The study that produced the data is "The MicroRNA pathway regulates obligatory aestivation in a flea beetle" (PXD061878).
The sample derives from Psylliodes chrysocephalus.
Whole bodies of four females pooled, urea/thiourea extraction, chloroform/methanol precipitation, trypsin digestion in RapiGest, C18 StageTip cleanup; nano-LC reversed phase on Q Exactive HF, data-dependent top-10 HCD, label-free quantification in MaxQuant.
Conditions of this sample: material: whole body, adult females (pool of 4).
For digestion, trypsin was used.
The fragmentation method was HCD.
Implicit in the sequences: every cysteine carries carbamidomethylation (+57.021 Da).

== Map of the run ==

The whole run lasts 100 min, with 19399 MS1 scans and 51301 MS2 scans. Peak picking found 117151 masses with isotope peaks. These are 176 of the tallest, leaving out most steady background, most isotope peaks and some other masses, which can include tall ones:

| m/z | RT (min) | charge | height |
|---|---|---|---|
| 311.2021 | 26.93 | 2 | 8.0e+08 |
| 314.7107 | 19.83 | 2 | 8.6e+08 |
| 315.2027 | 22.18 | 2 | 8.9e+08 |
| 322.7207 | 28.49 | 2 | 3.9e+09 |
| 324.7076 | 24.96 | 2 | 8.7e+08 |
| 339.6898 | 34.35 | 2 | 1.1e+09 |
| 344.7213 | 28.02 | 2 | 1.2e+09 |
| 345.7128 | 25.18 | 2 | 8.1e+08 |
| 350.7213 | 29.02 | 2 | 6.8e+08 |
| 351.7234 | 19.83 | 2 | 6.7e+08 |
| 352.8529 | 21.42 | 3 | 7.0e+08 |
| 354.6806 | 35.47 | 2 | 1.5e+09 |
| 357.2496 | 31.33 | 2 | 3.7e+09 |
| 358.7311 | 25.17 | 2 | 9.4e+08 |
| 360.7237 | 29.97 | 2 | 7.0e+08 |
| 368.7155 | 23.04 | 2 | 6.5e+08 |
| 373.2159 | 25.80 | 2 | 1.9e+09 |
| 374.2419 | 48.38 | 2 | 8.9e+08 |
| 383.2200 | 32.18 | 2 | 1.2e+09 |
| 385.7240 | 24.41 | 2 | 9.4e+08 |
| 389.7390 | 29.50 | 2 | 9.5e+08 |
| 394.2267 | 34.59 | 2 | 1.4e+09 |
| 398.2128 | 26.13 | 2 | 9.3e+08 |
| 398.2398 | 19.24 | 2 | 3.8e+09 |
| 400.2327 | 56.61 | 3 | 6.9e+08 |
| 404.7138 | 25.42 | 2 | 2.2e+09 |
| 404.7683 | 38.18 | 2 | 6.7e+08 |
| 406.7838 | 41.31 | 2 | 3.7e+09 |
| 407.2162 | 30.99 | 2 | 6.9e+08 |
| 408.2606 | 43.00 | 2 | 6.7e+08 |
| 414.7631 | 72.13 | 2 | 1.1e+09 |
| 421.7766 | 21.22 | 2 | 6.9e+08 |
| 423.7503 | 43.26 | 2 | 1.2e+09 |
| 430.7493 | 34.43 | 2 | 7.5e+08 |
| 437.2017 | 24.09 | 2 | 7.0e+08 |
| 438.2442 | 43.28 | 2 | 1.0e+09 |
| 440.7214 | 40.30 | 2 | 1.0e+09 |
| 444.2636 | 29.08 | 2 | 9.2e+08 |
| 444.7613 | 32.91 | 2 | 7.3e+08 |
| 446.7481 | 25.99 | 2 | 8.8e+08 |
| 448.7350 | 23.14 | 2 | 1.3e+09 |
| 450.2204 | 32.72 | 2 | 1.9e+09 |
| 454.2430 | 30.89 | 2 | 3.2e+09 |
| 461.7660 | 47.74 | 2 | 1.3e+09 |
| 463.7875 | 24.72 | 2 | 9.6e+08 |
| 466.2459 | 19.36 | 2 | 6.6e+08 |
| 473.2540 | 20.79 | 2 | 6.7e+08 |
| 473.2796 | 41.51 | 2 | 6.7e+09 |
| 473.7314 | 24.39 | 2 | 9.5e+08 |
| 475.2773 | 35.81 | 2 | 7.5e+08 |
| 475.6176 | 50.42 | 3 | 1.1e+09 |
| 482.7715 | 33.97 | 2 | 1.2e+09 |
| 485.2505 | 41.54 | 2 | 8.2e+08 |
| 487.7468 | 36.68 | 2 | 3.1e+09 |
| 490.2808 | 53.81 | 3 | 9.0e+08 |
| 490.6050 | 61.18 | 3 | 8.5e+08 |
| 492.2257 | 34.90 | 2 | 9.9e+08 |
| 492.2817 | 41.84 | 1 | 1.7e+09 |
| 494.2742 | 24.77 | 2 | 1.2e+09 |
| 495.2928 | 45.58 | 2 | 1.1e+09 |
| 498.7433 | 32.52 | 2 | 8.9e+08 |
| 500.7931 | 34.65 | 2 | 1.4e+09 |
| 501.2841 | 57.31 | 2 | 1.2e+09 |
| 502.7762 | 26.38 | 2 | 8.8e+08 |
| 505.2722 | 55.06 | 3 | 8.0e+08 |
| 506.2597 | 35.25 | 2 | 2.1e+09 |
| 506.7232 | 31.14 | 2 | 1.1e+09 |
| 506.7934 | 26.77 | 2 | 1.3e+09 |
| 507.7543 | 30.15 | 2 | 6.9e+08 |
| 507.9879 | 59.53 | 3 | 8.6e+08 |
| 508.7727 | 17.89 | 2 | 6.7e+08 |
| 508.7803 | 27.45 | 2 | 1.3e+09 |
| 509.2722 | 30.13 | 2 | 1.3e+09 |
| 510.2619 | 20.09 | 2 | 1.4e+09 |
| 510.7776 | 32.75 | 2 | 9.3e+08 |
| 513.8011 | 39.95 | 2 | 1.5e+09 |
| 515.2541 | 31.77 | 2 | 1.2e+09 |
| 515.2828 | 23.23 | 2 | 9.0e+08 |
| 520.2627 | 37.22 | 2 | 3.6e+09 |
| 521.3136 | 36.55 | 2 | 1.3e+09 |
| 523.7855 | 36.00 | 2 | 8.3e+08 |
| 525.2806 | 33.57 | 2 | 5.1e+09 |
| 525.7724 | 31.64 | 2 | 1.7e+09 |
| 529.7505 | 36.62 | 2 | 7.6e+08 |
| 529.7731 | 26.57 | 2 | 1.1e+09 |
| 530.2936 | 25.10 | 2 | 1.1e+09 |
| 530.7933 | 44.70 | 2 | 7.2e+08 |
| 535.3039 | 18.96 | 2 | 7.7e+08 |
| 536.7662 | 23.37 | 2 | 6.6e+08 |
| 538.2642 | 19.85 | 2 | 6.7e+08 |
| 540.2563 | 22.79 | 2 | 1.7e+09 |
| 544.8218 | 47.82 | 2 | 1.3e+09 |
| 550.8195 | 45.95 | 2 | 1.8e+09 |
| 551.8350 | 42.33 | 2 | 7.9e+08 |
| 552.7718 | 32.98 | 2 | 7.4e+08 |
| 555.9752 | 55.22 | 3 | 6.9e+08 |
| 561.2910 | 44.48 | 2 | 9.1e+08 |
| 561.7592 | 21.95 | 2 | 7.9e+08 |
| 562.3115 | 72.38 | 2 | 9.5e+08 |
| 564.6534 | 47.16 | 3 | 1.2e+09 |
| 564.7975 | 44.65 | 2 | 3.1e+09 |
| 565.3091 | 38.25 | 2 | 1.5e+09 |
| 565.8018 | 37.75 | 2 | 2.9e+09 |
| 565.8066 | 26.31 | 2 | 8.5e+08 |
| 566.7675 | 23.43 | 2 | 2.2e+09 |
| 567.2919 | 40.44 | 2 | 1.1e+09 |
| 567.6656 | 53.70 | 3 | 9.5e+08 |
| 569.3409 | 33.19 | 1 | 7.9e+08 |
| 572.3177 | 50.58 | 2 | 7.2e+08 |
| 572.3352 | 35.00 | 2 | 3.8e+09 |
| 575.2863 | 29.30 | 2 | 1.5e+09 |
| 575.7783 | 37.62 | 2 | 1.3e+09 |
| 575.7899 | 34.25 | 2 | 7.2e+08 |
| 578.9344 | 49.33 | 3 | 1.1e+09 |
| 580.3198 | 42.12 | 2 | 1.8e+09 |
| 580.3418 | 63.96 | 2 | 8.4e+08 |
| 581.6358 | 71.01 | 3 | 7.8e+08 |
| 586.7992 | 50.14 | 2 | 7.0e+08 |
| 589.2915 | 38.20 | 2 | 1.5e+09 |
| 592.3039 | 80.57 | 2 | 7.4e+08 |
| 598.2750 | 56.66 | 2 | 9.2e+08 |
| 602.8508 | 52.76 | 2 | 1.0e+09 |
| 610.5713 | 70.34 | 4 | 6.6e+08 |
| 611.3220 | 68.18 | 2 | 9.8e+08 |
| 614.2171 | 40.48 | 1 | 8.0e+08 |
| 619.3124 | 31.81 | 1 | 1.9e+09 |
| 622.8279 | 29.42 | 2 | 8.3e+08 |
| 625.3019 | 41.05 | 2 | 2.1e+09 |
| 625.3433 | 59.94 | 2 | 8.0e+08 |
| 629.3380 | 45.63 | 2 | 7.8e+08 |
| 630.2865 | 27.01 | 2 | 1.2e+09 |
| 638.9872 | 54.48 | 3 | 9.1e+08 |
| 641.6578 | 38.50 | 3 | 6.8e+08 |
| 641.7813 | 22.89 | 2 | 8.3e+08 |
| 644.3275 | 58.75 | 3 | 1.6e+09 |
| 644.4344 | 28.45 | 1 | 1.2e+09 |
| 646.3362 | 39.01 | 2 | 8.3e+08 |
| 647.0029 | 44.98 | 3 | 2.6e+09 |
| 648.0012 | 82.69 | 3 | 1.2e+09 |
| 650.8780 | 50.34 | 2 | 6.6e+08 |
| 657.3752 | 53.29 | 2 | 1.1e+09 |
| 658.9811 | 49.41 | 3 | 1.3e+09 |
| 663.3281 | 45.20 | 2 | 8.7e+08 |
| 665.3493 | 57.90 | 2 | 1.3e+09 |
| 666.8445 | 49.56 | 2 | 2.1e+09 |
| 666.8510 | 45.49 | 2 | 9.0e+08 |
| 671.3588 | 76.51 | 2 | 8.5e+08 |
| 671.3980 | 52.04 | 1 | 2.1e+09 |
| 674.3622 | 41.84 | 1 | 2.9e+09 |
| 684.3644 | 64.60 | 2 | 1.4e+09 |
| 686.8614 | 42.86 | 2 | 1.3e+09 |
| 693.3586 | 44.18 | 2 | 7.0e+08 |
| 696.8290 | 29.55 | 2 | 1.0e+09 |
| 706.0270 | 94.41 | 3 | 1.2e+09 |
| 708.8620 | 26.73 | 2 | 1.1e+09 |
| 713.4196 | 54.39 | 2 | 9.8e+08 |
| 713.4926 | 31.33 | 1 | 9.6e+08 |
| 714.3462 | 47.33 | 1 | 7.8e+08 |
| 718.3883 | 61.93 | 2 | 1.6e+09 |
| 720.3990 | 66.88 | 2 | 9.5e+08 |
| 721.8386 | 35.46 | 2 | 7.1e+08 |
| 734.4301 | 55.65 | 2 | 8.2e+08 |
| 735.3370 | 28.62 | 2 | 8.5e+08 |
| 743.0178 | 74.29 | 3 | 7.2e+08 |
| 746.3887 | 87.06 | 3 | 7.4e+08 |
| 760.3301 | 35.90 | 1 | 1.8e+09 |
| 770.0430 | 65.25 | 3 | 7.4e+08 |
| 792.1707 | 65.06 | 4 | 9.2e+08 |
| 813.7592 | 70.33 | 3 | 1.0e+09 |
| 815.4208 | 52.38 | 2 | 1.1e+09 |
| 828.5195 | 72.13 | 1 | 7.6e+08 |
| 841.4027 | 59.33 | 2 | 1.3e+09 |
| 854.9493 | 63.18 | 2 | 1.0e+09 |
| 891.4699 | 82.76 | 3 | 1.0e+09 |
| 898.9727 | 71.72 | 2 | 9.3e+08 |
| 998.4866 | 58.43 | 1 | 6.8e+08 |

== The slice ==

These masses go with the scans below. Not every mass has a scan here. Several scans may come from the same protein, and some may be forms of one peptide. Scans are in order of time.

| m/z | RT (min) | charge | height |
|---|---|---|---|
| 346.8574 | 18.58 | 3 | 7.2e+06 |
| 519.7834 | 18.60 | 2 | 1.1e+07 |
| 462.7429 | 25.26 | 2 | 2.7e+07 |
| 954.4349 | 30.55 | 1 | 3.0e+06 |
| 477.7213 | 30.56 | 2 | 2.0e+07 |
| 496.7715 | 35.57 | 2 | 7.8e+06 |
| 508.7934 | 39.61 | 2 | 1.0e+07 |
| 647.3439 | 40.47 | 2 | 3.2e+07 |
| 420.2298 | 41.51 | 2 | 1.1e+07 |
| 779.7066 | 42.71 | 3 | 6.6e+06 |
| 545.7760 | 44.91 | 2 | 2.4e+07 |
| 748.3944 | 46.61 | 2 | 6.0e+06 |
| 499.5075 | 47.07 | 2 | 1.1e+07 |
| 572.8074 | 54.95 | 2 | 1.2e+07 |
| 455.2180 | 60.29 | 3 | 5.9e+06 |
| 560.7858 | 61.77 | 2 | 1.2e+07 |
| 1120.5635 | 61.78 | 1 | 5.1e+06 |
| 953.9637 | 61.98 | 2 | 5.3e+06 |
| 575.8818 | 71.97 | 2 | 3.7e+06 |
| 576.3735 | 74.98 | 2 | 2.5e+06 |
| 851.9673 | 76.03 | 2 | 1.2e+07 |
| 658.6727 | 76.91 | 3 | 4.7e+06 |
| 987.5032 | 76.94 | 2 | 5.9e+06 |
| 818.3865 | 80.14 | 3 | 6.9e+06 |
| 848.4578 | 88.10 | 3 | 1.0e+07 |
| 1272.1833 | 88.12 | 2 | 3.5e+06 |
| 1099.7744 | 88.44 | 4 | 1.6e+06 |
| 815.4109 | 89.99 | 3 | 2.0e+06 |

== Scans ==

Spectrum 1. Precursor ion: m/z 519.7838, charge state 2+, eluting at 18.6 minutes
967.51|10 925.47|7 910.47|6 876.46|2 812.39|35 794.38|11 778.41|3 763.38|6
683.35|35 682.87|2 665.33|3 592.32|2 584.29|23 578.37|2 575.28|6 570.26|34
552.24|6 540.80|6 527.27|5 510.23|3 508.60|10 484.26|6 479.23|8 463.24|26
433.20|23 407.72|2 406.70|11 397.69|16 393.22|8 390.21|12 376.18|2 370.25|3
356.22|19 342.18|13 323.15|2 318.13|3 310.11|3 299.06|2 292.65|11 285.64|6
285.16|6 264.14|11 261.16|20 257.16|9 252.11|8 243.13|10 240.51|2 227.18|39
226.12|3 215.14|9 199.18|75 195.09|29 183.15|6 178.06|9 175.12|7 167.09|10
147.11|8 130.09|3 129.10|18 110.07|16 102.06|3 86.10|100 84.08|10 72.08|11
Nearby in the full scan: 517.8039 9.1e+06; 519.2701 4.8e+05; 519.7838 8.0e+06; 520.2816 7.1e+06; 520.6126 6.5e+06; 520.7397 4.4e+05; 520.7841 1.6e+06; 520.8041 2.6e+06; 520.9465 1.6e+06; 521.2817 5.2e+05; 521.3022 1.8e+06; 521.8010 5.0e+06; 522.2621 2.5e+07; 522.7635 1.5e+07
Fragment matches: 147.11 [y1 +K], 261.16 [y3 +GG], 376.18 [y4 +D], 433.20 [y5 +G], 570.26 [y6 +H], 285.64 [y6++], 683.35 [y7 +L], 342.18 [y7++], 812.39 [y8 +E], 406.70 [y8++], 925.47 [y9 +L], 463.24 [y9++], 227.18 [b2 +LL], 356.22 [b3 +E], 778.41 [b7], 129.10 [y1-H2O], 130.09 [y1-NH3], 665.33 [y7-H2O], 794.38 [y8-H2O], 397.69 [y8-H2O++], 199.18 [a2], 167.09 [HG-CO internal], 195.09 [HG internal], 215.14 [LE-CO internal], 243.13 [LE internal], 310.11 [HGD internal], 84.08 [imm K-NH3], 86.10 [imm L/I], 102.06 [imm E], 110.07 [imm H]
Assignment: LLELHGDGGK (confidence 99%)

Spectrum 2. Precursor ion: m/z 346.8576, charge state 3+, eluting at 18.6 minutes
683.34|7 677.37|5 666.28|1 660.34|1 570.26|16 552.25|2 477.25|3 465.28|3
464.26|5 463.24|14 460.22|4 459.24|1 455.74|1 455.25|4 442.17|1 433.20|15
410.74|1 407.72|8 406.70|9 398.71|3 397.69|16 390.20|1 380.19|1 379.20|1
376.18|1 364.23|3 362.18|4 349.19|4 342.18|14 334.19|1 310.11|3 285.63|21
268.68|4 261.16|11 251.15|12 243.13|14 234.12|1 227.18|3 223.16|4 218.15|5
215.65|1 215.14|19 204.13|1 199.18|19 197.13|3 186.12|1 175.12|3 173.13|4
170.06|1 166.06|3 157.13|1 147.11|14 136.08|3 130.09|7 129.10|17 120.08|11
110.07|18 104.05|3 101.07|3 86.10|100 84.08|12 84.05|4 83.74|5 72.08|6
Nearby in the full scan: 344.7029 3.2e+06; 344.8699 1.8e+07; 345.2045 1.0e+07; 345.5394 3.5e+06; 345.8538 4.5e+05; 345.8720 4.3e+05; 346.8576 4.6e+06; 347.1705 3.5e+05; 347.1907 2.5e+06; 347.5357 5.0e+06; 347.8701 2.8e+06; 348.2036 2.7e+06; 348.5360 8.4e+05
The same neutral mass as scan 1, in a different charge state and at about the same time. The peaks in common include scan 1's y4, y5, y6, y6++, y7, y7++, y8++ and y9++.
Fragment matches: 147.11 [y1 +K], 204.13 [y2 +G], 261.16 [y3 +G], 376.18 [y4 +D], 433.20 [y5 +G], 570.26 [y6 +H], 285.63 [y6++], 683.34 [y7 +L], 342.18 [y7++], 406.70 [y8++ +E], 463.24 [y9++ +L], 227.18 [b2 +LL], 129.10 [y1-H2O], 130.09 [y1-NH3], 186.12 [y2-H2O], 552.25 [y6-H2O], 397.69 [y8-H2O++], 199.18 [a2], 215.14 [LE-CO internal], 223.16 [LH-CO internal], 243.13 [LE internal], 251.15 [LH internal], 310.11 [HGD internal], 362.18 [ELH-H2O internal], 380.19 [ELH internal], 84.05 [imm E-H2O], 84.08 [imm K-NH3], 86.10 [imm L/I], 110.07 [imm H]
Assignment: LLELHGDGGK (confidence 99%)
Likely co-fragmented peptide: LLHTVQMAK [z=3] - 218.15 [y2], 349.19 [y3], 364.23 [b3], 465.28 [b4], 477.25 [y4], 677.37 [y6]

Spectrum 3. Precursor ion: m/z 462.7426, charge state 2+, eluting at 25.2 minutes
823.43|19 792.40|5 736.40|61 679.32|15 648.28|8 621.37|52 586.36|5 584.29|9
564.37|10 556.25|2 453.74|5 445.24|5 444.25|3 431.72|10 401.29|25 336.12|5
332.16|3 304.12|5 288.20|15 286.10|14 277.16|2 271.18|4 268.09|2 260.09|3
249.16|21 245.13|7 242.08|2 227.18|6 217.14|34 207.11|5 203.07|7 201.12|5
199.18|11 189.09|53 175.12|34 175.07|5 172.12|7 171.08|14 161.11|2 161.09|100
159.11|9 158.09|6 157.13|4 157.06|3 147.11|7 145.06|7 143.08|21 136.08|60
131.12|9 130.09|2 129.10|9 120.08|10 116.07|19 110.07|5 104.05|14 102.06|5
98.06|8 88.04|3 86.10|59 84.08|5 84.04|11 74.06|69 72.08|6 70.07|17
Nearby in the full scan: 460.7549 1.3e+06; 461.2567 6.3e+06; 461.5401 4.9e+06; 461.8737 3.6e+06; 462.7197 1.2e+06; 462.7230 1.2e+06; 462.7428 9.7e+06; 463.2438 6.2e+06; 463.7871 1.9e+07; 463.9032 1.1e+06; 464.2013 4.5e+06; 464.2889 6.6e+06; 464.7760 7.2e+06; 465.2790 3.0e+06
Fragment matches: 175.12 [y1 +R], 288.20 [y2 +L], 401.29 [y3 +L], 621.37 [y5 +GY], 736.40 [y6 +D], 823.43 [y7 +S], 189.09 [b2 +TS], 304.12 [b3 +D], 158.09 [y1-NH3], 271.18 [y2-NH3], 171.08 [b2-H2O], 286.10 [b3-H2O], 74.06 [a1], 161.09 [a2], 453.74 [prec-H2O++], 175.07 [SD-CO internal], 199.18 [LL-CO internal], 203.07 [SD internal], 227.18 [LL internal], 242.08 [SDG-H2O internal], 249.16 [YL-CO internal], 260.09 [SDG internal], 277.16 [YL internal], 336.12 [DGY internal], 86.10 [imm L/I], 88.04 [imm D], 136.08 [imm Y]
Assignment: TSDGYLLR (confidence 99%)

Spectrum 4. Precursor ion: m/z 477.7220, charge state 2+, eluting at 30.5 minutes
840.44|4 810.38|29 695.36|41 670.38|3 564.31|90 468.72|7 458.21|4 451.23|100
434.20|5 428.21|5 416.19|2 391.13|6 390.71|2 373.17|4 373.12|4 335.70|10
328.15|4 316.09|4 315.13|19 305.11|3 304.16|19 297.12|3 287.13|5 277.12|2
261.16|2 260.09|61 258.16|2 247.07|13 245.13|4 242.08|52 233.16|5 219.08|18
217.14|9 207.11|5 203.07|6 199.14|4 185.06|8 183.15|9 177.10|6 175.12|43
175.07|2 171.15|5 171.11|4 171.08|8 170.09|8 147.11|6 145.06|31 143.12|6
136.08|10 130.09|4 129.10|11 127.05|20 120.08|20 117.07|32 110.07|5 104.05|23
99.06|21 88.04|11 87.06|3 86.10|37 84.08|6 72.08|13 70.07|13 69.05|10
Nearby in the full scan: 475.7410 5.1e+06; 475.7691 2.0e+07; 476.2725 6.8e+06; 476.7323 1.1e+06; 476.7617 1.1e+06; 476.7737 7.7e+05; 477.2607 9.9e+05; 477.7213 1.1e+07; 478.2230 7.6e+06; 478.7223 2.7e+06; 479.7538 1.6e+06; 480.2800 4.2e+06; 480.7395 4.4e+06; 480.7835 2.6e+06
Fragment matches: 175.12 [y1 +R], 304.16 [y2 +E], 451.23 [y3 +F], 564.31 [y4 +L], 695.36 [y5 +M], 810.38 [y6 +D], 145.06 [b2 +GS], 260.09 [b3 +D], 391.13 [b4 +M], 287.13 [y2-NH3], 434.20 [y3-NH3], 127.05 [b2-H2O], 242.08 [b3-H2O], 373.12 [b4-H2O], 117.07 [a2], 468.72 [prec-H2O++], 175.07 [SD-CO internal], 185.06 [SD-H2O internal], 203.07 [SD internal], 217.14 [ML-CO internal], 219.08 [DM-CO internal], 233.16 [LF-CO internal], 245.13 [ML internal], 247.07 [DM internal], 261.16 [LF internal], 277.12 [FE internal], 86.10 [imm L/I], 88.04 [imm D], 104.05 [imm M], 120.08 [imm F]
Assignment: GSDMLFER (confidence 99%)

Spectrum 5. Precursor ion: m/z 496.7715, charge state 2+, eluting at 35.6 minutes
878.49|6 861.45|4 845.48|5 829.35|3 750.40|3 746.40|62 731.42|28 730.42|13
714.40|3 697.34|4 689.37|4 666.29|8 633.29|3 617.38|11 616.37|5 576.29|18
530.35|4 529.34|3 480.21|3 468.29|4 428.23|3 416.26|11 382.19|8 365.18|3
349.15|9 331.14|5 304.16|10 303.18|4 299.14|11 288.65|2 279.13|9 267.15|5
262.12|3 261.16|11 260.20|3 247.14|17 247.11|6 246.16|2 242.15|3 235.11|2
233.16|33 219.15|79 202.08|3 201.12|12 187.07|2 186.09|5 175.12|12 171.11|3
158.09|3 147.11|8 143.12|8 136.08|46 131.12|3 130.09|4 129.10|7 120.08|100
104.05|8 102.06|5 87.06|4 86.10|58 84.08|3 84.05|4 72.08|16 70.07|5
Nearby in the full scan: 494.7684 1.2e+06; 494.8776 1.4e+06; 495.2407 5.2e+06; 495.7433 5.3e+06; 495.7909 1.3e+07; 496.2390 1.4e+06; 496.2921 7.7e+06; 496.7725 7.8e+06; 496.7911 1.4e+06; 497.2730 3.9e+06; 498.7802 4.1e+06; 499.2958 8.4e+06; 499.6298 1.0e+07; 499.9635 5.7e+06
Fragment matches: 175.12 [y1 +R], 303.18 [y2 +Q], 416.26 [y3 +I], 576.29 [y4 +C], 288.65 [y4++], 689.37 [y5 +I], 746.40 [y6 +G], 845.48 [y7 +V], 247.14 [b2 +FV], 304.16 [b3 +G], 158.09 [y1-NH3], 365.18 [y6-NH3++], 219.15 [a2], 143.12 [GI-CO internal], 171.11 [GI internal], 242.15 [IQ internal], 331.14 [GIC internal], 72.08 [imm V], 84.05 [imm Q-NH3], 86.10 [imm L/I], 120.08 [imm F]
Assignment: FVGICIQR (confidence 99%)

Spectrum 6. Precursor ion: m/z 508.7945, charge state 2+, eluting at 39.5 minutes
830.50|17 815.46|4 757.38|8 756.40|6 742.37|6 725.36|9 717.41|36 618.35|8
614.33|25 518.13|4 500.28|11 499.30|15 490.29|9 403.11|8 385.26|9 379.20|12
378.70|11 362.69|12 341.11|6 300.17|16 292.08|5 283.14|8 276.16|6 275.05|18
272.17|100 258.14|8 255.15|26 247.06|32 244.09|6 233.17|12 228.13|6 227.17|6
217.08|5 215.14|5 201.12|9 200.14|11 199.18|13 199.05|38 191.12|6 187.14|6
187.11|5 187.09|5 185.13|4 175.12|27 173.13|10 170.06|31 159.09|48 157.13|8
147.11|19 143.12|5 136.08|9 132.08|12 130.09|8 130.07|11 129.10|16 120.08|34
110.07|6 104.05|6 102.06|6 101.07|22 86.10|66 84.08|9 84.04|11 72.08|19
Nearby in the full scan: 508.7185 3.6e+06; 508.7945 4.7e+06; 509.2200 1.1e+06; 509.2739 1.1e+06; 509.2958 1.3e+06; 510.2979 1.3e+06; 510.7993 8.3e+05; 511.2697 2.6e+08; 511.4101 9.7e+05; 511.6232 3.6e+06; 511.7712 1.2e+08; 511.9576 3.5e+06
Fragment matches: 147.11 [y1 +K], 276.16 [y2 +E], 490.29 [y4 +TL], 618.35 [y5 +Q], 717.41 [y6 +V], 830.50 [y7 +L], 300.17 [b2 +WL], 129.10 [y1-H2O], 130.09 [y1-NH3], 258.14 [y2-H2O], 272.17 [a2], 500.28 [prec-NH3++], 72.08 [imm V], 84.04 [imm E-H2O], 84.08 [imm K-NH3], 86.10 [imm L/I], 101.07 [imm Q], 102.06 [imm E], 159.09 [imm W]
Assignment: WLVQTLEK (confidence 99%)

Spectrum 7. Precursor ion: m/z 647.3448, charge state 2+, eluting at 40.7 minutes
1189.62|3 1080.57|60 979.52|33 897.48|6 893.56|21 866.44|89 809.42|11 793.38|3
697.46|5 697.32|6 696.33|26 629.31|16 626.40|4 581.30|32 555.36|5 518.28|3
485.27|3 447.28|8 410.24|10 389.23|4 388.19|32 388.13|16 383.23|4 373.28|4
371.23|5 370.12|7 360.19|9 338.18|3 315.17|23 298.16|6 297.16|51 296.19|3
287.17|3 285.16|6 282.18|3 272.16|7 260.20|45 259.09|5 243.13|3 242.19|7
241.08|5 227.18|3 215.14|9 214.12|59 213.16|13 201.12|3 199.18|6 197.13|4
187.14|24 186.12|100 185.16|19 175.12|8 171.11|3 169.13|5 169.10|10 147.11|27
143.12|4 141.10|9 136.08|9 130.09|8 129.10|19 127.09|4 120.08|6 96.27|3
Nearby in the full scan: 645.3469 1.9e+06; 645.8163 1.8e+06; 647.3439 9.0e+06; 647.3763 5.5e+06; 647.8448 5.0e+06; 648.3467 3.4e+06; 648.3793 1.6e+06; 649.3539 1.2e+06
Fragment matches: 175.12 [y1 +R], 338.18 [y2 +Y], 581.30 [y5 +GSV], 696.33 [y6 +D], 809.42 [y7 +I], 866.44 [y8 +G], 979.52 [y9 +I], 1080.57 [y10 +T], 214.12 [b2 +NV], 315.17 [b3 +T], 485.27 [b5 +IG], 297.16 [b3-H2O], 410.24 [b4-H2O], 186.12 [a2], 287.17 [a3], 143.12 [IG-CO internal], 171.11 [IG internal], 187.14 [TI-CO internal], 197.13 [TI-H2O internal], 201.12 [VT internal], 215.14 [TI internal], 272.16 [TIG internal], 371.23 [VTIG internal], 136.08 [imm Y]
Assignment: NVTIGIDGSVYR (confidence 99%)

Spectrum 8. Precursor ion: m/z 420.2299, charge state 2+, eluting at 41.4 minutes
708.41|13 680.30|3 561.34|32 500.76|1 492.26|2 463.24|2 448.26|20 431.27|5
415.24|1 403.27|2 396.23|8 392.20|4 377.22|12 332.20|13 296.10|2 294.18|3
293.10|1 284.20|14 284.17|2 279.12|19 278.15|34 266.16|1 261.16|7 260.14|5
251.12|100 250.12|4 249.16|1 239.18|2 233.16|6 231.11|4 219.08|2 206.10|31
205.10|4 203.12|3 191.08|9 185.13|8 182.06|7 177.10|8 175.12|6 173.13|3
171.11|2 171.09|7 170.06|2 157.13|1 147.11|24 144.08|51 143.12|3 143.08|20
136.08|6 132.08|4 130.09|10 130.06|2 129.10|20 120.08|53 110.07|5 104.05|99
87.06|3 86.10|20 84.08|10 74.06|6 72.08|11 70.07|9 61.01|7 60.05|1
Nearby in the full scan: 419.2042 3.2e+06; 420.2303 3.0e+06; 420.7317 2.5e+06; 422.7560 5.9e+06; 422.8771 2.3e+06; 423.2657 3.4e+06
Fragment matches: 147.11 [y1 +K], 278.15 [y2 +M], 377.22 [y3 +V], 448.26 [y4 +A], 561.34 [y5 +L], 708.41 [y6 +F], 279.12 [b2 +MF], 392.20 [b3 +L], 463.24 [b4 +A], 129.10 [y1-H2O], 130.09 [y1-NH3], 260.14 [y2-H2O], 251.12 [a2], 143.12 [AV-CO internal], 157.13 [LA-CO internal], 171.11 [AV internal], 185.13 [LA internal], 233.16 [FL-CO internal], 261.16 [FL internal], 284.20 [LAV internal], 332.20 [FLA internal], 415.24 [LAVM internal], 431.27 [FLAV internal], 72.08 [imm V], 84.08 [imm K-NH3], 86.10 [imm L/I], 104.05 [imm M], 120.08 [imm F]
Assignment: MFLAVMK (confidence 99%)

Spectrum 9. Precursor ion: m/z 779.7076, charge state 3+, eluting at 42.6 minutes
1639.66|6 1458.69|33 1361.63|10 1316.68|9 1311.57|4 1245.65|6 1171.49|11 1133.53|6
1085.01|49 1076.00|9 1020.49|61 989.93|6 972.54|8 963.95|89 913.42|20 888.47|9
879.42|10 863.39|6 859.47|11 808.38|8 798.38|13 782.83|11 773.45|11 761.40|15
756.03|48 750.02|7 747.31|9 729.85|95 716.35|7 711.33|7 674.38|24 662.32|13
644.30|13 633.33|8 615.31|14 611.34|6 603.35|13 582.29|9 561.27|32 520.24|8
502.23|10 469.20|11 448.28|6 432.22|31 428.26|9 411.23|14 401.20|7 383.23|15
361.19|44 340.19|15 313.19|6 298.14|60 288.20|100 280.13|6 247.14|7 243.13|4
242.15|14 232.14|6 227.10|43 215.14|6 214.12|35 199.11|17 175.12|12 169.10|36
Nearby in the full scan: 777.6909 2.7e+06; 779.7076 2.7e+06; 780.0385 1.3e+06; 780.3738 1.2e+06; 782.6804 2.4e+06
Fragment matches: 175.12 [y1 +R], 288.20 [y2 +I], 603.35 [y5 +SLD], 674.38 [y6 +A], 773.45 [y7 +V], 888.47 [y8 +D], 1361.63 [y12], 1458.69 [y13 +P], 729.85 [y13++], 798.38 [y14++ +H], 913.42 [y16++ +TE], 963.95 [y17++ +T], 1020.49 [y18++ +I], 1085.01 [y19++ +E], 1133.53 [y20++ +P], 756.03 [y20+++], 169.10 [b2 +AP], 298.14 [b3 +E], 411.23 [b4 +I], 879.42 [b8], 782.83 [b14++], 1076.00 [y19-H2O++], 280.13 [b3-H2O], 383.23 [a4], 199.11 [PE-CO internal], 215.14 [IT internal], 227.10 [PE internal], 243.13 [EI internal], 340.19 [PEI internal], 469.20 [TTEH internal]
Assignment: APEITTEHPPSCEDVASLDIR (confidence 99%)

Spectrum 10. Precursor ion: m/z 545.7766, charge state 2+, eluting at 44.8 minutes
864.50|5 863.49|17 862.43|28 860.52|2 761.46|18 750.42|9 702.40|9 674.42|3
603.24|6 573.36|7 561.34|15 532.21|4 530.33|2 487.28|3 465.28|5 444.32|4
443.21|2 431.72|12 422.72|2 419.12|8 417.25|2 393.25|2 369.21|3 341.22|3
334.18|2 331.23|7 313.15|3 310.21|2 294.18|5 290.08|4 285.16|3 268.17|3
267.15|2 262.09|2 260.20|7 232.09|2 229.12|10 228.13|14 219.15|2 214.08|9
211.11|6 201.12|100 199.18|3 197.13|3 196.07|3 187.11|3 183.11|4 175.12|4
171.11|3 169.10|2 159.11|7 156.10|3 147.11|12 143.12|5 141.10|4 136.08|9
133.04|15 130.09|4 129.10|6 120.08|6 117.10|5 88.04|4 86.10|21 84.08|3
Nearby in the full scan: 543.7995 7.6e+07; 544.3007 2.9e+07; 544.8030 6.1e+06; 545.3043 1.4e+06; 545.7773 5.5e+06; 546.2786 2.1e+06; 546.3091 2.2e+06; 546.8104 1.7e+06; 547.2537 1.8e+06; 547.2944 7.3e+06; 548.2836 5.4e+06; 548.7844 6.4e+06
Fragment matches: 147.11 [y1 +K], 260.20 [y2 +L], 331.23 [y3 +A], 444.32 [y4 +L], 573.36 [y5 +E], 702.40 [y6 +E], 862.43 [y7 +C], 431.72 [y7++], 229.12 [b2 +DI], 129.10 [y1-H2O], 130.09 [y1-NH3], 422.72 [y7-H2O++], 211.11 [b2-H2O], 88.04 [a1], 201.12 [a2], 262.09 [CE-CO internal], 290.08 [CE internal], 419.12 [CEE internal], 443.21 [EELA internal], 532.21 [ICEE internal], 84.08 [imm K-NH3], 86.10 [imm L/I], 133.04 [imm C(cam)]
Assignment: DICEELALK (confidence 99%)
Likely co-fragmented peptide: GSSVSLPAVFK [z=2] - 232.09 [b3], 294.18 [y2], 393.25 [y3], 561.34 [y5], 674.42 [y6], 761.46 [y7], 860.52 [y8]

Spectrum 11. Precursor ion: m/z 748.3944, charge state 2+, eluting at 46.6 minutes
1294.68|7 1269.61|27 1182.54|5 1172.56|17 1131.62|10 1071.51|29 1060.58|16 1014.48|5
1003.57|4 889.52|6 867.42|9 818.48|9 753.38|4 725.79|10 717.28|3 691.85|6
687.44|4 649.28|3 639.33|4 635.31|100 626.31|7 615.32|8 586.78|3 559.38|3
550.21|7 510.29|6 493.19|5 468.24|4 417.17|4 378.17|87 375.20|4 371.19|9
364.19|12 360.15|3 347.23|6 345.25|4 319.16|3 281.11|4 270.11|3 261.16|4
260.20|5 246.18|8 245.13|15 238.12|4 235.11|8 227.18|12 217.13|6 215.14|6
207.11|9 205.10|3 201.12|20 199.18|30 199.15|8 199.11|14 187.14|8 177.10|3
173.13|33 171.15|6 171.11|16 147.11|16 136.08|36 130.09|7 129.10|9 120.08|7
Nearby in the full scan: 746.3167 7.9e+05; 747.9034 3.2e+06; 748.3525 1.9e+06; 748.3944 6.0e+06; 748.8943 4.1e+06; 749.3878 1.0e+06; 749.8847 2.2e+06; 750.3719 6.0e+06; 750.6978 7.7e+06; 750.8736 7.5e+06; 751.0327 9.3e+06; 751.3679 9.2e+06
Fragment matches: 147.11 [y1 +K], 260.20 [y2 +L], 347.23 [y3 +S], 510.29 [y4 +Y], 639.33 [y5 +E], 753.38 [y6 +N], 867.42 [y7 +N], 1071.51 [y9 +GF], 1172.56 [y10 +T], 586.78 [y10++], 1269.61 [y11 +P], 635.31 [y11++], 691.85 [y12++ +L], 227.18 [b2 +IL], 129.10 [y1-H2O], 130.09 [y1-NH3], 626.31 [y11-H2O++], 199.18 [a2], 171.11 [PT-CO internal], 177.10 [GF-CO internal], 199.11 [PT internal], 205.10 [GF internal], 120.08 [imm F], 136.08 [imm Y]
Assignment: ILPTGFNNEYSLK (confidence 99%)
Likely co-fragmented peptide: SIYAGNAMQTLVVK [z=2] - 201.12 [b2], 246.18 [y2], 345.25 [y3], 364.19 [b3], 559.38 [y5], 687.44 [y6], 818.48 [y7], 889.52 [y8], 1003.57 [y9], 1060.58 [y10], 1131.62 [y11], 1294.68 [y12]

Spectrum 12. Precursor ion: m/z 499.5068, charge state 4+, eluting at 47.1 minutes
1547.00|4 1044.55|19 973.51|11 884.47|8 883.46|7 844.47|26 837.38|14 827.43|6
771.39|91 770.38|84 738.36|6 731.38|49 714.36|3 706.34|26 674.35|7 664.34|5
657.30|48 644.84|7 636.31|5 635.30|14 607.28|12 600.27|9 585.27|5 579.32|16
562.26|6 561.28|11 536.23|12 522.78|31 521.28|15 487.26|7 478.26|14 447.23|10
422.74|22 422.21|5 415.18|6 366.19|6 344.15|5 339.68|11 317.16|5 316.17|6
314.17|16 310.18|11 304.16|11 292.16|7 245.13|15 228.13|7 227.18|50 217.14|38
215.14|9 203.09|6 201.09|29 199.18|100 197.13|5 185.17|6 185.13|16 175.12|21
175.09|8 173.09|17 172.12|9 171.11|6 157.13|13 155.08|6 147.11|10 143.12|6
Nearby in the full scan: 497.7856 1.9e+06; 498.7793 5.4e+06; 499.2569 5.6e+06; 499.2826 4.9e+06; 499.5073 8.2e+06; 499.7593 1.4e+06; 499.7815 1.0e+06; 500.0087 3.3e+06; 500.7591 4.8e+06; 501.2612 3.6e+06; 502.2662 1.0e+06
Fragment matches: 147.11 [y1 +K], 310.18 [y2 +Y], 447.23 [y3 +H], 561.28 [y4 +N], 731.38 [y6 +GL], 366.19 [y6++], 844.47 [y7 +L], 422.74 [y7++], 973.51 [y8 +E], 487.26 [y8++], 1044.55 [y9 +A], 522.78 [y9++], 579.32 [y10++ +I], 644.84 [y11++ +M], 292.16 [b2 +YK], 536.23 [b4 +ED], 635.30 [b5 +V], 706.34 [b6 +A], 837.38 [b7 +M], 714.36 [y6-NH3], 478.26 [y8-H2O++], 314.17 [IAE internal], 316.17 [AMI internal], 344.15 [EDV internal], 415.18 [EDVA internal], 422.21 [GLNH internal]
Assignment: YKEDVAMIAELGLNHYK selected as M+1 (confidence 99%)

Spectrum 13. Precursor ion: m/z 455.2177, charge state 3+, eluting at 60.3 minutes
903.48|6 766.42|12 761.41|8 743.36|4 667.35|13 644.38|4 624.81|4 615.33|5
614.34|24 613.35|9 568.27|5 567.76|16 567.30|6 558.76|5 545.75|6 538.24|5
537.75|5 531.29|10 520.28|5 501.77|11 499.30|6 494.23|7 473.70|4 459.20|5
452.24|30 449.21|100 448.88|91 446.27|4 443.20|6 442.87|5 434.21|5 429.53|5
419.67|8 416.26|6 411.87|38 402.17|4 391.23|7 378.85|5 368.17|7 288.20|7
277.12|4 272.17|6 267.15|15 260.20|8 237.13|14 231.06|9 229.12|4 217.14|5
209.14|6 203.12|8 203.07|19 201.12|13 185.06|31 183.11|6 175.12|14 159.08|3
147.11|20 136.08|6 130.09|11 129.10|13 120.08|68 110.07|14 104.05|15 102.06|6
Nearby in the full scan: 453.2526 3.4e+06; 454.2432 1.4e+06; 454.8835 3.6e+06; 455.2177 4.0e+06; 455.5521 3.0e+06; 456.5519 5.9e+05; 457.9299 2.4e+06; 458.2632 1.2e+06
Fragment matches: 147.11 [y1 +K], 260.20 [y2 +I], 391.23 [y3 +M], 520.28 [y4 +E], 667.35 [y5 +F], 766.42 [y6 +V], 903.48 [y7 +H], 452.24 [y7++], 501.77 [y8++ +V], 567.30 [y9++ +M], 624.81 [y10++ +D], 231.06 [b2 +DD], 129.10 [y1-H2O], 130.09 [y1-NH3], 203.07 [a2], 449.21 [prec-H2O+++], 209.14 [VH-CO internal], 237.13 [VH internal], 277.12 [FE internal], 368.17 [MVH internal], 102.06 [imm E], 104.05 [imm M], 110.07 [imm H], 120.08 [imm F]
Assignment: DDMVHVFEMIK (confidence 99%)

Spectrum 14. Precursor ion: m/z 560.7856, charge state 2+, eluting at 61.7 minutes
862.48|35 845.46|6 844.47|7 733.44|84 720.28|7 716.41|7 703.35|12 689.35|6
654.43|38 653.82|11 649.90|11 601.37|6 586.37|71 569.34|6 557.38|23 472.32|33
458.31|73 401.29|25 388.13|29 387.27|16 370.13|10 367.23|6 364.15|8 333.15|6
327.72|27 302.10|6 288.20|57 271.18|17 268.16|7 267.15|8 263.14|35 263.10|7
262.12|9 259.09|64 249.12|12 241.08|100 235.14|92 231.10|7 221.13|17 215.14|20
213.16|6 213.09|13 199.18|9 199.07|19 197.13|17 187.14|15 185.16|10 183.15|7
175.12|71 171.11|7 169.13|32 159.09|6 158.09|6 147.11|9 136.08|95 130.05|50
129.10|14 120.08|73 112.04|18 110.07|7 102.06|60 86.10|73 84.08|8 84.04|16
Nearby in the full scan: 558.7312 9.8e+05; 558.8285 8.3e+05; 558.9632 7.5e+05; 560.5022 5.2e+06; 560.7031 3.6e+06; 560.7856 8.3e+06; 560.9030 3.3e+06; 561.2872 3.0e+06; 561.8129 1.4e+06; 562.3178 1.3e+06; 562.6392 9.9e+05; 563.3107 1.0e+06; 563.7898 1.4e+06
Fragment matches: 175.12 [y1 +R], 288.20 [y2 +I], 401.29 [y3 +I], 472.32 [y4 +A], 586.37 [y5 +N], 733.44 [y6 +F], 862.48 [y7 +E], 130.05 [b1 +(+42.01)-S], 259.09 [b2 +E], 388.13 [b3 +E], 720.28 [b6 +FNA], 158.09 [y1-NH3], 271.18 [y2-NH3], 569.34 [y5-NH3], 716.41 [y6-NH3], 844.47 [y7-H2O], 845.46 [y7-NH3], 241.08 [b2-H2O], 370.13 [b3-H2O], 102.06 [a1], 231.10 [a2], 262.12 [FN internal], 333.15 [FNA internal], 84.04 [imm E-H2O], 86.10 [imm L/I], 120.08 [imm F]
Assignment: (+42.01)-SEEFNAIIR (confidence 99%)

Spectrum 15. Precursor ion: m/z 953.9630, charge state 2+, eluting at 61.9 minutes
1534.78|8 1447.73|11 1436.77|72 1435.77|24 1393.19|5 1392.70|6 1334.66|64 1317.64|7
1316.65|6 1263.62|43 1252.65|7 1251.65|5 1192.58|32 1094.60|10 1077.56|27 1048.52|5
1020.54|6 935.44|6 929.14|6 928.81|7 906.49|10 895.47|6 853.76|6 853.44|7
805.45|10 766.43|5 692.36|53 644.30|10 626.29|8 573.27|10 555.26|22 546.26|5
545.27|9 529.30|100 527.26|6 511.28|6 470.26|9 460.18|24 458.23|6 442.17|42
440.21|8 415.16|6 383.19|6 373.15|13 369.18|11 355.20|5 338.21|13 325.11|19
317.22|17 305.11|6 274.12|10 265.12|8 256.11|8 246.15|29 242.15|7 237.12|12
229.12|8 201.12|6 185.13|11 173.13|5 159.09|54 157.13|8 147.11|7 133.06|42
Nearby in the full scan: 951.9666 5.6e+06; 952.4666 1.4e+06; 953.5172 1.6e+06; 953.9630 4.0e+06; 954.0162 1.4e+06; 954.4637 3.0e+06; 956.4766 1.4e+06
Fragment matches: 147.11 [y1 +K], 317.22 [y3 +GL], 529.30 [y5 +PD], 692.36 [y6 +Y], 805.45 [y7 +I], 906.49 [y8 +T], 1020.54 [y9 +N], 1077.56 [y10 +G], 1192.58 [y11 +D], 1263.62 [y12 +A], 1334.66 [y13 +A], 1447.73 [y14 +I], 1534.78 [y15 +S], 373.15 [b3 +ADW], 460.18 [b4 +S], 573.27 [b5 +I], 644.30 [b6 +A], 1316.65 [y13-H2O], 1317.64 [y13-NH3], 442.17 [b4-H2O], 555.26 [b5-H2O], 626.29 [b6-H2O], 545.27 [a5], 157.13 [IA-CO internal], 173.13 [SI-CO internal], 185.13 [IA internal], 201.12 [SI internal], 256.11 [WS-H2O internal], 274.12 [WS internal], 383.19 [PDGL internal], 159.09 [imm W]
Assignment: ADWSIAADGNTIYPDGLK (confidence 99%)

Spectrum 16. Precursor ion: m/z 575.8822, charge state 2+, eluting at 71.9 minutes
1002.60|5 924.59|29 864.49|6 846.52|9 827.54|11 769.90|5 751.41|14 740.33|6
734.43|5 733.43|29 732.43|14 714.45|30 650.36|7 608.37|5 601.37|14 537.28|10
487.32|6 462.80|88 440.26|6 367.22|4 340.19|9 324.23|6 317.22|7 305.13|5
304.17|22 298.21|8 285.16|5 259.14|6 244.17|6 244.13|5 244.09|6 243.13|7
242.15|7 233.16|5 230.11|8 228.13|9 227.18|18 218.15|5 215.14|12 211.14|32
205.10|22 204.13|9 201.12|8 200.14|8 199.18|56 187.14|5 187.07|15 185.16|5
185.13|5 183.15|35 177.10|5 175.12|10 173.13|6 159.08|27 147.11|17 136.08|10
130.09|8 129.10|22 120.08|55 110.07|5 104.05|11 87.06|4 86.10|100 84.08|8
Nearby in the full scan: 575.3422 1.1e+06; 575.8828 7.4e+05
Fragment matches: 147.11 [y1 +K], 204.13 [y2 +G], 317.22 [y3 +L], 487.32 [y5 +GI], 244.17 [y5++], 601.37 [y6 +N], 714.45 [y7 +I], 827.54 [y8 +L], 924.59 [y9 +P], 462.80 [y9++], 227.18 [b2 +LI], 324.23 [b3 +P], 129.10 [y1-H2O], 130.09 [y1-NH3], 199.18 [a2], 183.15 [IP-CO internal], 200.14 [IN-CO internal], 211.14 [IP internal], 228.13 [IN internal], 285.16 [ING internal], 608.37 [PLINGI internal], 84.08 [imm K-NH3], 86.10 [imm L/I], 87.06 [imm N]
Assignment: LIPLINGILGK (confidence 99%)

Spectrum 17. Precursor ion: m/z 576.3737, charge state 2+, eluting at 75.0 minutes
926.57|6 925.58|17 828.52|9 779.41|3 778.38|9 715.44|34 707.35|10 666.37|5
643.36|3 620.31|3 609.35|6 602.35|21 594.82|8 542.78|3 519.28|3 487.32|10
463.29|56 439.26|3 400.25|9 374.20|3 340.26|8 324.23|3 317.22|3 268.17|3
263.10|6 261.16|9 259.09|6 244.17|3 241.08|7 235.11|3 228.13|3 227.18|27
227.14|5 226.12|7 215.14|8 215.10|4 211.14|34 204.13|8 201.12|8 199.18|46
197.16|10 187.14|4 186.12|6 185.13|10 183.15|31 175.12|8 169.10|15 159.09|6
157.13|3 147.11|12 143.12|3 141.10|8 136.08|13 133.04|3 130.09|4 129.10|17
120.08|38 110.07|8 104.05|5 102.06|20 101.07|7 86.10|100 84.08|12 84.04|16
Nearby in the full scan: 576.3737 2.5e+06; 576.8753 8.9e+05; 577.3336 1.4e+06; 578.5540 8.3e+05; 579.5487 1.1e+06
Relative to scan 16, the neutral mass is about 0.98 Da heavier. Recurring here: scan 16's b2, b3, y1, y2, y3, y5 and y5++. Shifted by that mass, divided by the ion's charge: scan 16's y6 to 602.35, y7 to 715.44, y8 to 828.52, y9++ to 463.29.
Fragment matches: 147.11 [y1 +K], 204.13 [y2 +G], 317.22 [y3 +L], 487.32 [y5 +GI], 244.17 [y5++], 602.35 [y6 +N(+0.98)], 715.44 [y7 +I], 828.52 [y8 +L], 463.29 [y9++ +P], 227.18 [b2 +LI], 324.23 [b3 +P], 129.10 [y1-H2O], 130.09 [y1-NH3], 186.12 [y2-H2O], 199.18 [a2], 183.15 [IP-CO internal], 211.14 [IP internal], 439.26 [PLIN(+0.98) internal], 84.08 [imm K-NH3], 86.10 [imm L/I]
Assignment: LIPLIN(+0.98)GILGK (confidence 99%)

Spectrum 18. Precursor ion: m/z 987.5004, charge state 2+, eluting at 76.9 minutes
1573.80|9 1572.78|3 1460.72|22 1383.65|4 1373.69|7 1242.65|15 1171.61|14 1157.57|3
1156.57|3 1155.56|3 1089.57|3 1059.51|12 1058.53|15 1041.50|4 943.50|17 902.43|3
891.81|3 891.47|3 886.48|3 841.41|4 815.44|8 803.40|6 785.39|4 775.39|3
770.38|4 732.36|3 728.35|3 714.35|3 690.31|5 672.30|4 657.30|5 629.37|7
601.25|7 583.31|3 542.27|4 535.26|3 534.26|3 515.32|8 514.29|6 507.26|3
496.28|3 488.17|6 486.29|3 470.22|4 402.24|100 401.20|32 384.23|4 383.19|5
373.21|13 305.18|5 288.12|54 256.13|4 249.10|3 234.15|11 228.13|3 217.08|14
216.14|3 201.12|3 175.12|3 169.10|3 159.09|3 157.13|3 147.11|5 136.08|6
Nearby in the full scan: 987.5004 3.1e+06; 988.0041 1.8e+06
Fragment matches: 147.11 [y1 +K], 234.15 [y2 +S], 305.18 [y3 +A], 402.24 [y4 +P], 515.32 [y5 +I], 815.44 [y7 +WN], 886.48 [y8 +A], 943.50 [y9 +G], 1058.53 [y10 +D], 1171.61 [y11 +L], 1242.65 [y12 +A], 1373.69 [y13 +M], 1460.72 [y14 +S], 1573.80 [y15 +I], 217.08 [b2 +SE], 288.12 [b3 +A], 401.20 [b4 +I], 514.29 [b5 +I], 732.36 [b7 +SM], 803.40 [b8 +A], 1572.78 [b15], 216.14 [y2-H2O], 384.23 [y4-H2O], 1041.50 [y10-NH3], 383.19 [b4-H2O], 496.28 [b5-H2O], 583.31 [b6-H2O], 714.35 [b7-H2O], 785.39 [b8-H2O], 373.21 [a4], 486.29 [a5], 169.10 [PA internal], 201.12 [IS internal], 228.13 [NI internal], 256.13 [PAS internal], 159.09 [imm W]
Assignment: SEAIISMALDGAWNIPASK (confidence 99%)

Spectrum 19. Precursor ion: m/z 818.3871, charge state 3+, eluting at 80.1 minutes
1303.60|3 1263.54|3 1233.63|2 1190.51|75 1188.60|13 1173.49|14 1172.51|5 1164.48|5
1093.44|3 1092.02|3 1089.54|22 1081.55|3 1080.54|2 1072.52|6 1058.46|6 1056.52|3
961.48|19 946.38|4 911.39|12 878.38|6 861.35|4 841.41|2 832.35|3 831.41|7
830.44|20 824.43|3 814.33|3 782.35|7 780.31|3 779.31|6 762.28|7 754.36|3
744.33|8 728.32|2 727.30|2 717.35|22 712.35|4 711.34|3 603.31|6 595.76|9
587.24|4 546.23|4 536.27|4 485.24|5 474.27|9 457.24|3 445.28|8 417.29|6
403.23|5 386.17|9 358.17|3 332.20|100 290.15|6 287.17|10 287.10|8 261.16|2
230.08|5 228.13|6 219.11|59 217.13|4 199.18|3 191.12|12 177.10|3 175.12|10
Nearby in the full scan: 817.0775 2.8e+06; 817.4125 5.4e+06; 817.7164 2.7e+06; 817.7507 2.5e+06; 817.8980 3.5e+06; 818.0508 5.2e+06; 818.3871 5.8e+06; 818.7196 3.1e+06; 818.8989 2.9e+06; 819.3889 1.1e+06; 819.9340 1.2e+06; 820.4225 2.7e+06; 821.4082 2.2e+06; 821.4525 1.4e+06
Fragment matches: 175.12 [y1 +R], 290.15 [y2 +D], 403.23 [y3 +I], 474.27 [y4 +A], 603.31 [y5 +E], 717.35 [y6 +N], 830.44 [y7 +L], 961.48 [y8 +M], 1089.54 [y9 +Q], 1188.60 [y10 +V], 779.31 [b7], 878.38 [b8 +V], 1164.48 [b11 +GND], 1263.54 [b12 +V], 457.24 [y4-NH3], 1072.52 [y9-NH3], 536.27 [y9-H2O++], 762.28 [b7-NH3], 861.35 [b8-NH3], 177.10 [a2], 287.10 [GND internal], 386.17 [VGND internal]
Assignment: GFNCSNVVGNDVVQMLNEAIDR selected as M+2 (confidence 99%)

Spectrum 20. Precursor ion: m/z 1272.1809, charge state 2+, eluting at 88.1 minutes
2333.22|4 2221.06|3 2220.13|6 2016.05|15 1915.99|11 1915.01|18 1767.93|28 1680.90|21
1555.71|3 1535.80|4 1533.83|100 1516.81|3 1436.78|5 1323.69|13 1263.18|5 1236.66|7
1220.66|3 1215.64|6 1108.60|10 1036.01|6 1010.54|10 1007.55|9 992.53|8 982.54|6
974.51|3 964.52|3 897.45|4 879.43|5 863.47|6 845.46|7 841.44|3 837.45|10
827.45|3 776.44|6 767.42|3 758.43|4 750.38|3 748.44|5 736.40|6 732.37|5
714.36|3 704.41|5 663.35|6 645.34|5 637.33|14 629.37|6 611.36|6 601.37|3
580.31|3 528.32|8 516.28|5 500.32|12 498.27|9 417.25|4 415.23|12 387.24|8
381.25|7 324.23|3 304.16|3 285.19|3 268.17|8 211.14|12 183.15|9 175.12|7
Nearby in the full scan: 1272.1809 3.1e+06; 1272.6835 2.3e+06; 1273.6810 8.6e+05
Fragment matches: 175.12 [y1 +R], 304.16 [y2 +E], 417.25 [y3 +L], 580.31 [y4 +Y], 637.33 [y5 +G], 736.40 [y6 +V], 837.45 [y7 +T], 1007.55 [y9 +GL], 1108.60 [y10 +T], 1236.66 [y11 +Q], 1323.69 [y12 +S], 1436.78 [y13 +L], 1533.83 [y14 +P], 767.42 [y14++], 1680.90 [y15 +F], 1767.93 [y16 +S], 1915.01 [y17 +F], 2016.05 [y18 +T], 2220.13 [y20 +GF], 2333.22 [y21 +L], 1215.64 [y22++ +P], 211.14 [b2 +LP], 324.23 [b3 +L], 381.25 [b4 +G], 528.32 [b5 +F], 629.37 [b6 +T], 776.44 [b7 +F], 863.47 [b8 +S], 1010.54 [b9 +F], 1516.81 [y14-NH3], 611.36 [b6-H2O], 758.43 [b7-H2O], 845.46 [b8-H2O], 992.53 [b9-H2O], 183.15 [a2], 500.32 [a5], 601.37 [a6], 748.44 [a7], 982.54 [a9], 1263.18 [prec-H2O++], 268.17 [PLG internal], 415.23 [PLGF internal], 516.28 [PLGFT internal], 663.35 [PLGFTF internal]
Assignment: LPLGFTFSFPLSQTGLTVGYLER (confidence 99%)

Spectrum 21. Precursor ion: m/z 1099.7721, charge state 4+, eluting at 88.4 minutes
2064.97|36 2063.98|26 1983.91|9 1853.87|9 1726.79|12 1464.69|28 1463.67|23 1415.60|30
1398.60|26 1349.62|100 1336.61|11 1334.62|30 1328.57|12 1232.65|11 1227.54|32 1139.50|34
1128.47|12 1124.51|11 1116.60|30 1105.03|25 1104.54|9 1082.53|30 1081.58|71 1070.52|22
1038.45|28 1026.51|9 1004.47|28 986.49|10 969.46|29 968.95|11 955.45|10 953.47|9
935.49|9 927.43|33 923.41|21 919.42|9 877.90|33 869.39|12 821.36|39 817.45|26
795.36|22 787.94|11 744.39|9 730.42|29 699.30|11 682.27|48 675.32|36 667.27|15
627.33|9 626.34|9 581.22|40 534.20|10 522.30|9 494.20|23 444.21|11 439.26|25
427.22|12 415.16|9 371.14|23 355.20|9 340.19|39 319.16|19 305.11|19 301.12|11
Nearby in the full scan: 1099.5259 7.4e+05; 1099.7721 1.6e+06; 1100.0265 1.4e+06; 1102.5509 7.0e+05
Fragment matches: no assignments
Assignment: unidentified

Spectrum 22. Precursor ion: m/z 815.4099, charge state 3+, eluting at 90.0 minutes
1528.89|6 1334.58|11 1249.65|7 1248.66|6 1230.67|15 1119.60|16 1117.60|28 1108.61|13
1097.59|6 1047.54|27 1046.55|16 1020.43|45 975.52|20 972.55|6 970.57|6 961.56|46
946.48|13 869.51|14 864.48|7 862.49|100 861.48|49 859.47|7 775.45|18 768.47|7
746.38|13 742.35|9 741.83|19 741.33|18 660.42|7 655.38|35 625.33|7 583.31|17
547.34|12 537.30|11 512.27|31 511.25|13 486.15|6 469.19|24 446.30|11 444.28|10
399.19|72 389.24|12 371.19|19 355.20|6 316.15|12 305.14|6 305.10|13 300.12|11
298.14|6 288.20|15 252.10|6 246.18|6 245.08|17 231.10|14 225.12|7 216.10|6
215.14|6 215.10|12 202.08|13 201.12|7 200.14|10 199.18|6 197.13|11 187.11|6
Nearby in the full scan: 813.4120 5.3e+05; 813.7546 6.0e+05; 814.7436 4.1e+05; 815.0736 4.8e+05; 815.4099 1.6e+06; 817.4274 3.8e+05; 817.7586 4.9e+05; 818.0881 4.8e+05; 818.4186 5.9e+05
Fragment matches: no assignments
Assignment: none found

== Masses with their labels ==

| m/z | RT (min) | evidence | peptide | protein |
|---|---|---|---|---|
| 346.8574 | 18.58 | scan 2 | LLELHGDGGK | Small ribosomal subunit protein eS1 (A0A9P0D2A2) |
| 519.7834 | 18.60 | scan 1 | LLELHGDGGK | Small ribosomal subunit protein eS1 (A0A9P0D2A2) |
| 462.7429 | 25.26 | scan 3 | TSDGYLLR | Small ribosomal subunit protein eS1 (A0A9P0D2A2) |
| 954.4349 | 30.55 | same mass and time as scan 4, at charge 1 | GSDMLFER | Phosphotransferase (A0A9P0GGU0) |
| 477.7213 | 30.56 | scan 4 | GSDMLFER | Phosphotransferase (A0A9P0GGU0) |
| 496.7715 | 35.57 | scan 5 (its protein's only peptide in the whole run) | FVGICIQR | Large ribosomal subunit protein bL19m (A0A9P0D103) (rests on one peptide) |
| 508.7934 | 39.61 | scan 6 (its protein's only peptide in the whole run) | WLVQTLEK | Sphingomyelin phosphodiesterase (A0A9P0GCY2) (rests on one peptide) |
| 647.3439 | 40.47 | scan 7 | NVTIGIDGSVYR | Phosphotransferase (A0A9P0GGU0) |
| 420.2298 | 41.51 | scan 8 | MFLAVMK | N-acetyltransferase domain-containing protein (A0A9P0GGN0) |
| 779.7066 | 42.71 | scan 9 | APEITTEHPPSCEDVASLDIR | Phosphotransferase (A0A9P0GGU0) |
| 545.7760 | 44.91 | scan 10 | DICEELALK | Phosphotransferase (A0A9P0GGU0) |
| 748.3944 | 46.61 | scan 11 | ILPTGFNNEYSLK | Myrosinase 1-like (A0A9P0CGB7) |
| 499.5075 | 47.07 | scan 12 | YKEDVAMIAELGLNHYK selected as M+1 | Myrosinase 1-like (A0A9P0CGB7) |
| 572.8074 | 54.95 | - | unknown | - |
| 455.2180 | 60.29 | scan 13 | DDMVHVFEMIK | N-acetyltransferase domain-containing protein (A0A9P0GGN0) |
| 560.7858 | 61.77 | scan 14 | (+42.01)-SEEFNAIIR | N-acetyltransferase domain-containing protein (A0A9P0GGN0) |
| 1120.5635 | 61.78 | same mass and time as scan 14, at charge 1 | (+42.01)-SEEFNAIIR | N-acetyltransferase domain-containing protein (A0A9P0GGN0) |
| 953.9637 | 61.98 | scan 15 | ADWSIAADGNTIYPDGLK | Myrosinase 1-like (A0A9P0CGB7) |
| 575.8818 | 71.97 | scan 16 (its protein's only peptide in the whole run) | LIPLINGILGK | Peroxisomal biogenesis factor 3 (A0A9P0G738) (rests on one peptide) |
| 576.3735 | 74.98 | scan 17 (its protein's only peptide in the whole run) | LIPLIN(+0.98)GILGK | Peroxisomal biogenesis factor 3 (A0A9P0G738) (rests on one peptide) |
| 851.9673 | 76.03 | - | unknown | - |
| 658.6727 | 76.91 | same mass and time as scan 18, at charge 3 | SEAIISMALDGAWNIPASK | Myrosinase 1-like (A0A9P0CGB7) |
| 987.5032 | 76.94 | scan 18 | SEAIISMALDGAWNIPASK | Myrosinase 1-like (A0A9P0CGB7) |
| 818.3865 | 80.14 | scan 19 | GFNCSNVVGNDVVQMLNEAIDR selected as M+2 | Phosphotransferase (A0A9P0GGU0) |
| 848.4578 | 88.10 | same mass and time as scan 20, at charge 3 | LPLGFTFSFPLSQTGLTVGYLER | Phosphotransferase (A0A9P0GGU0) |
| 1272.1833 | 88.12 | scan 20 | LPLGFTFSFPLSQTGLTVGYLER | Phosphotransferase (A0A9P0GGU0) |
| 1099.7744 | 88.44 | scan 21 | unknown | - |
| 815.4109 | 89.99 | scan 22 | unknown | - |

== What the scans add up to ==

- Scans 1, 2 and 3: 2 peptides of Small ribosomal subunit protein eS1 (PSYICH_LOCUS12057, A0A9P0D2A2). These scans cover residues 132-139 and 231-240 of its 268 residues.
- Scans 4, 7, 9, 10, 19 and 20: 6 peptides of Phosphotransferase (PSYICH_LOCUS10601, A0A9P0GGU0). These scans cover residues 2-22, 144-166, 170-191, 323-330, 354-362 and 402-413 of its 466 residues.
- Scans 8, 13 and 14: 3 peptides of N-acetyltransferase domain-containing protein (PSYICH_LOCUS9070, A0A9P0GGN0). These scans cover residues 2-10, 15-25 and 106-112 of its 165 residues.
- Scans 11, 12, 15 and 18: 4 peptides of Myrosinase 1-like (PSYICH_LOCUS346, A0A9P0CGB7). These scans cover residues 83-99, 107-119, 238-256 and 356-373 of its 552 residues.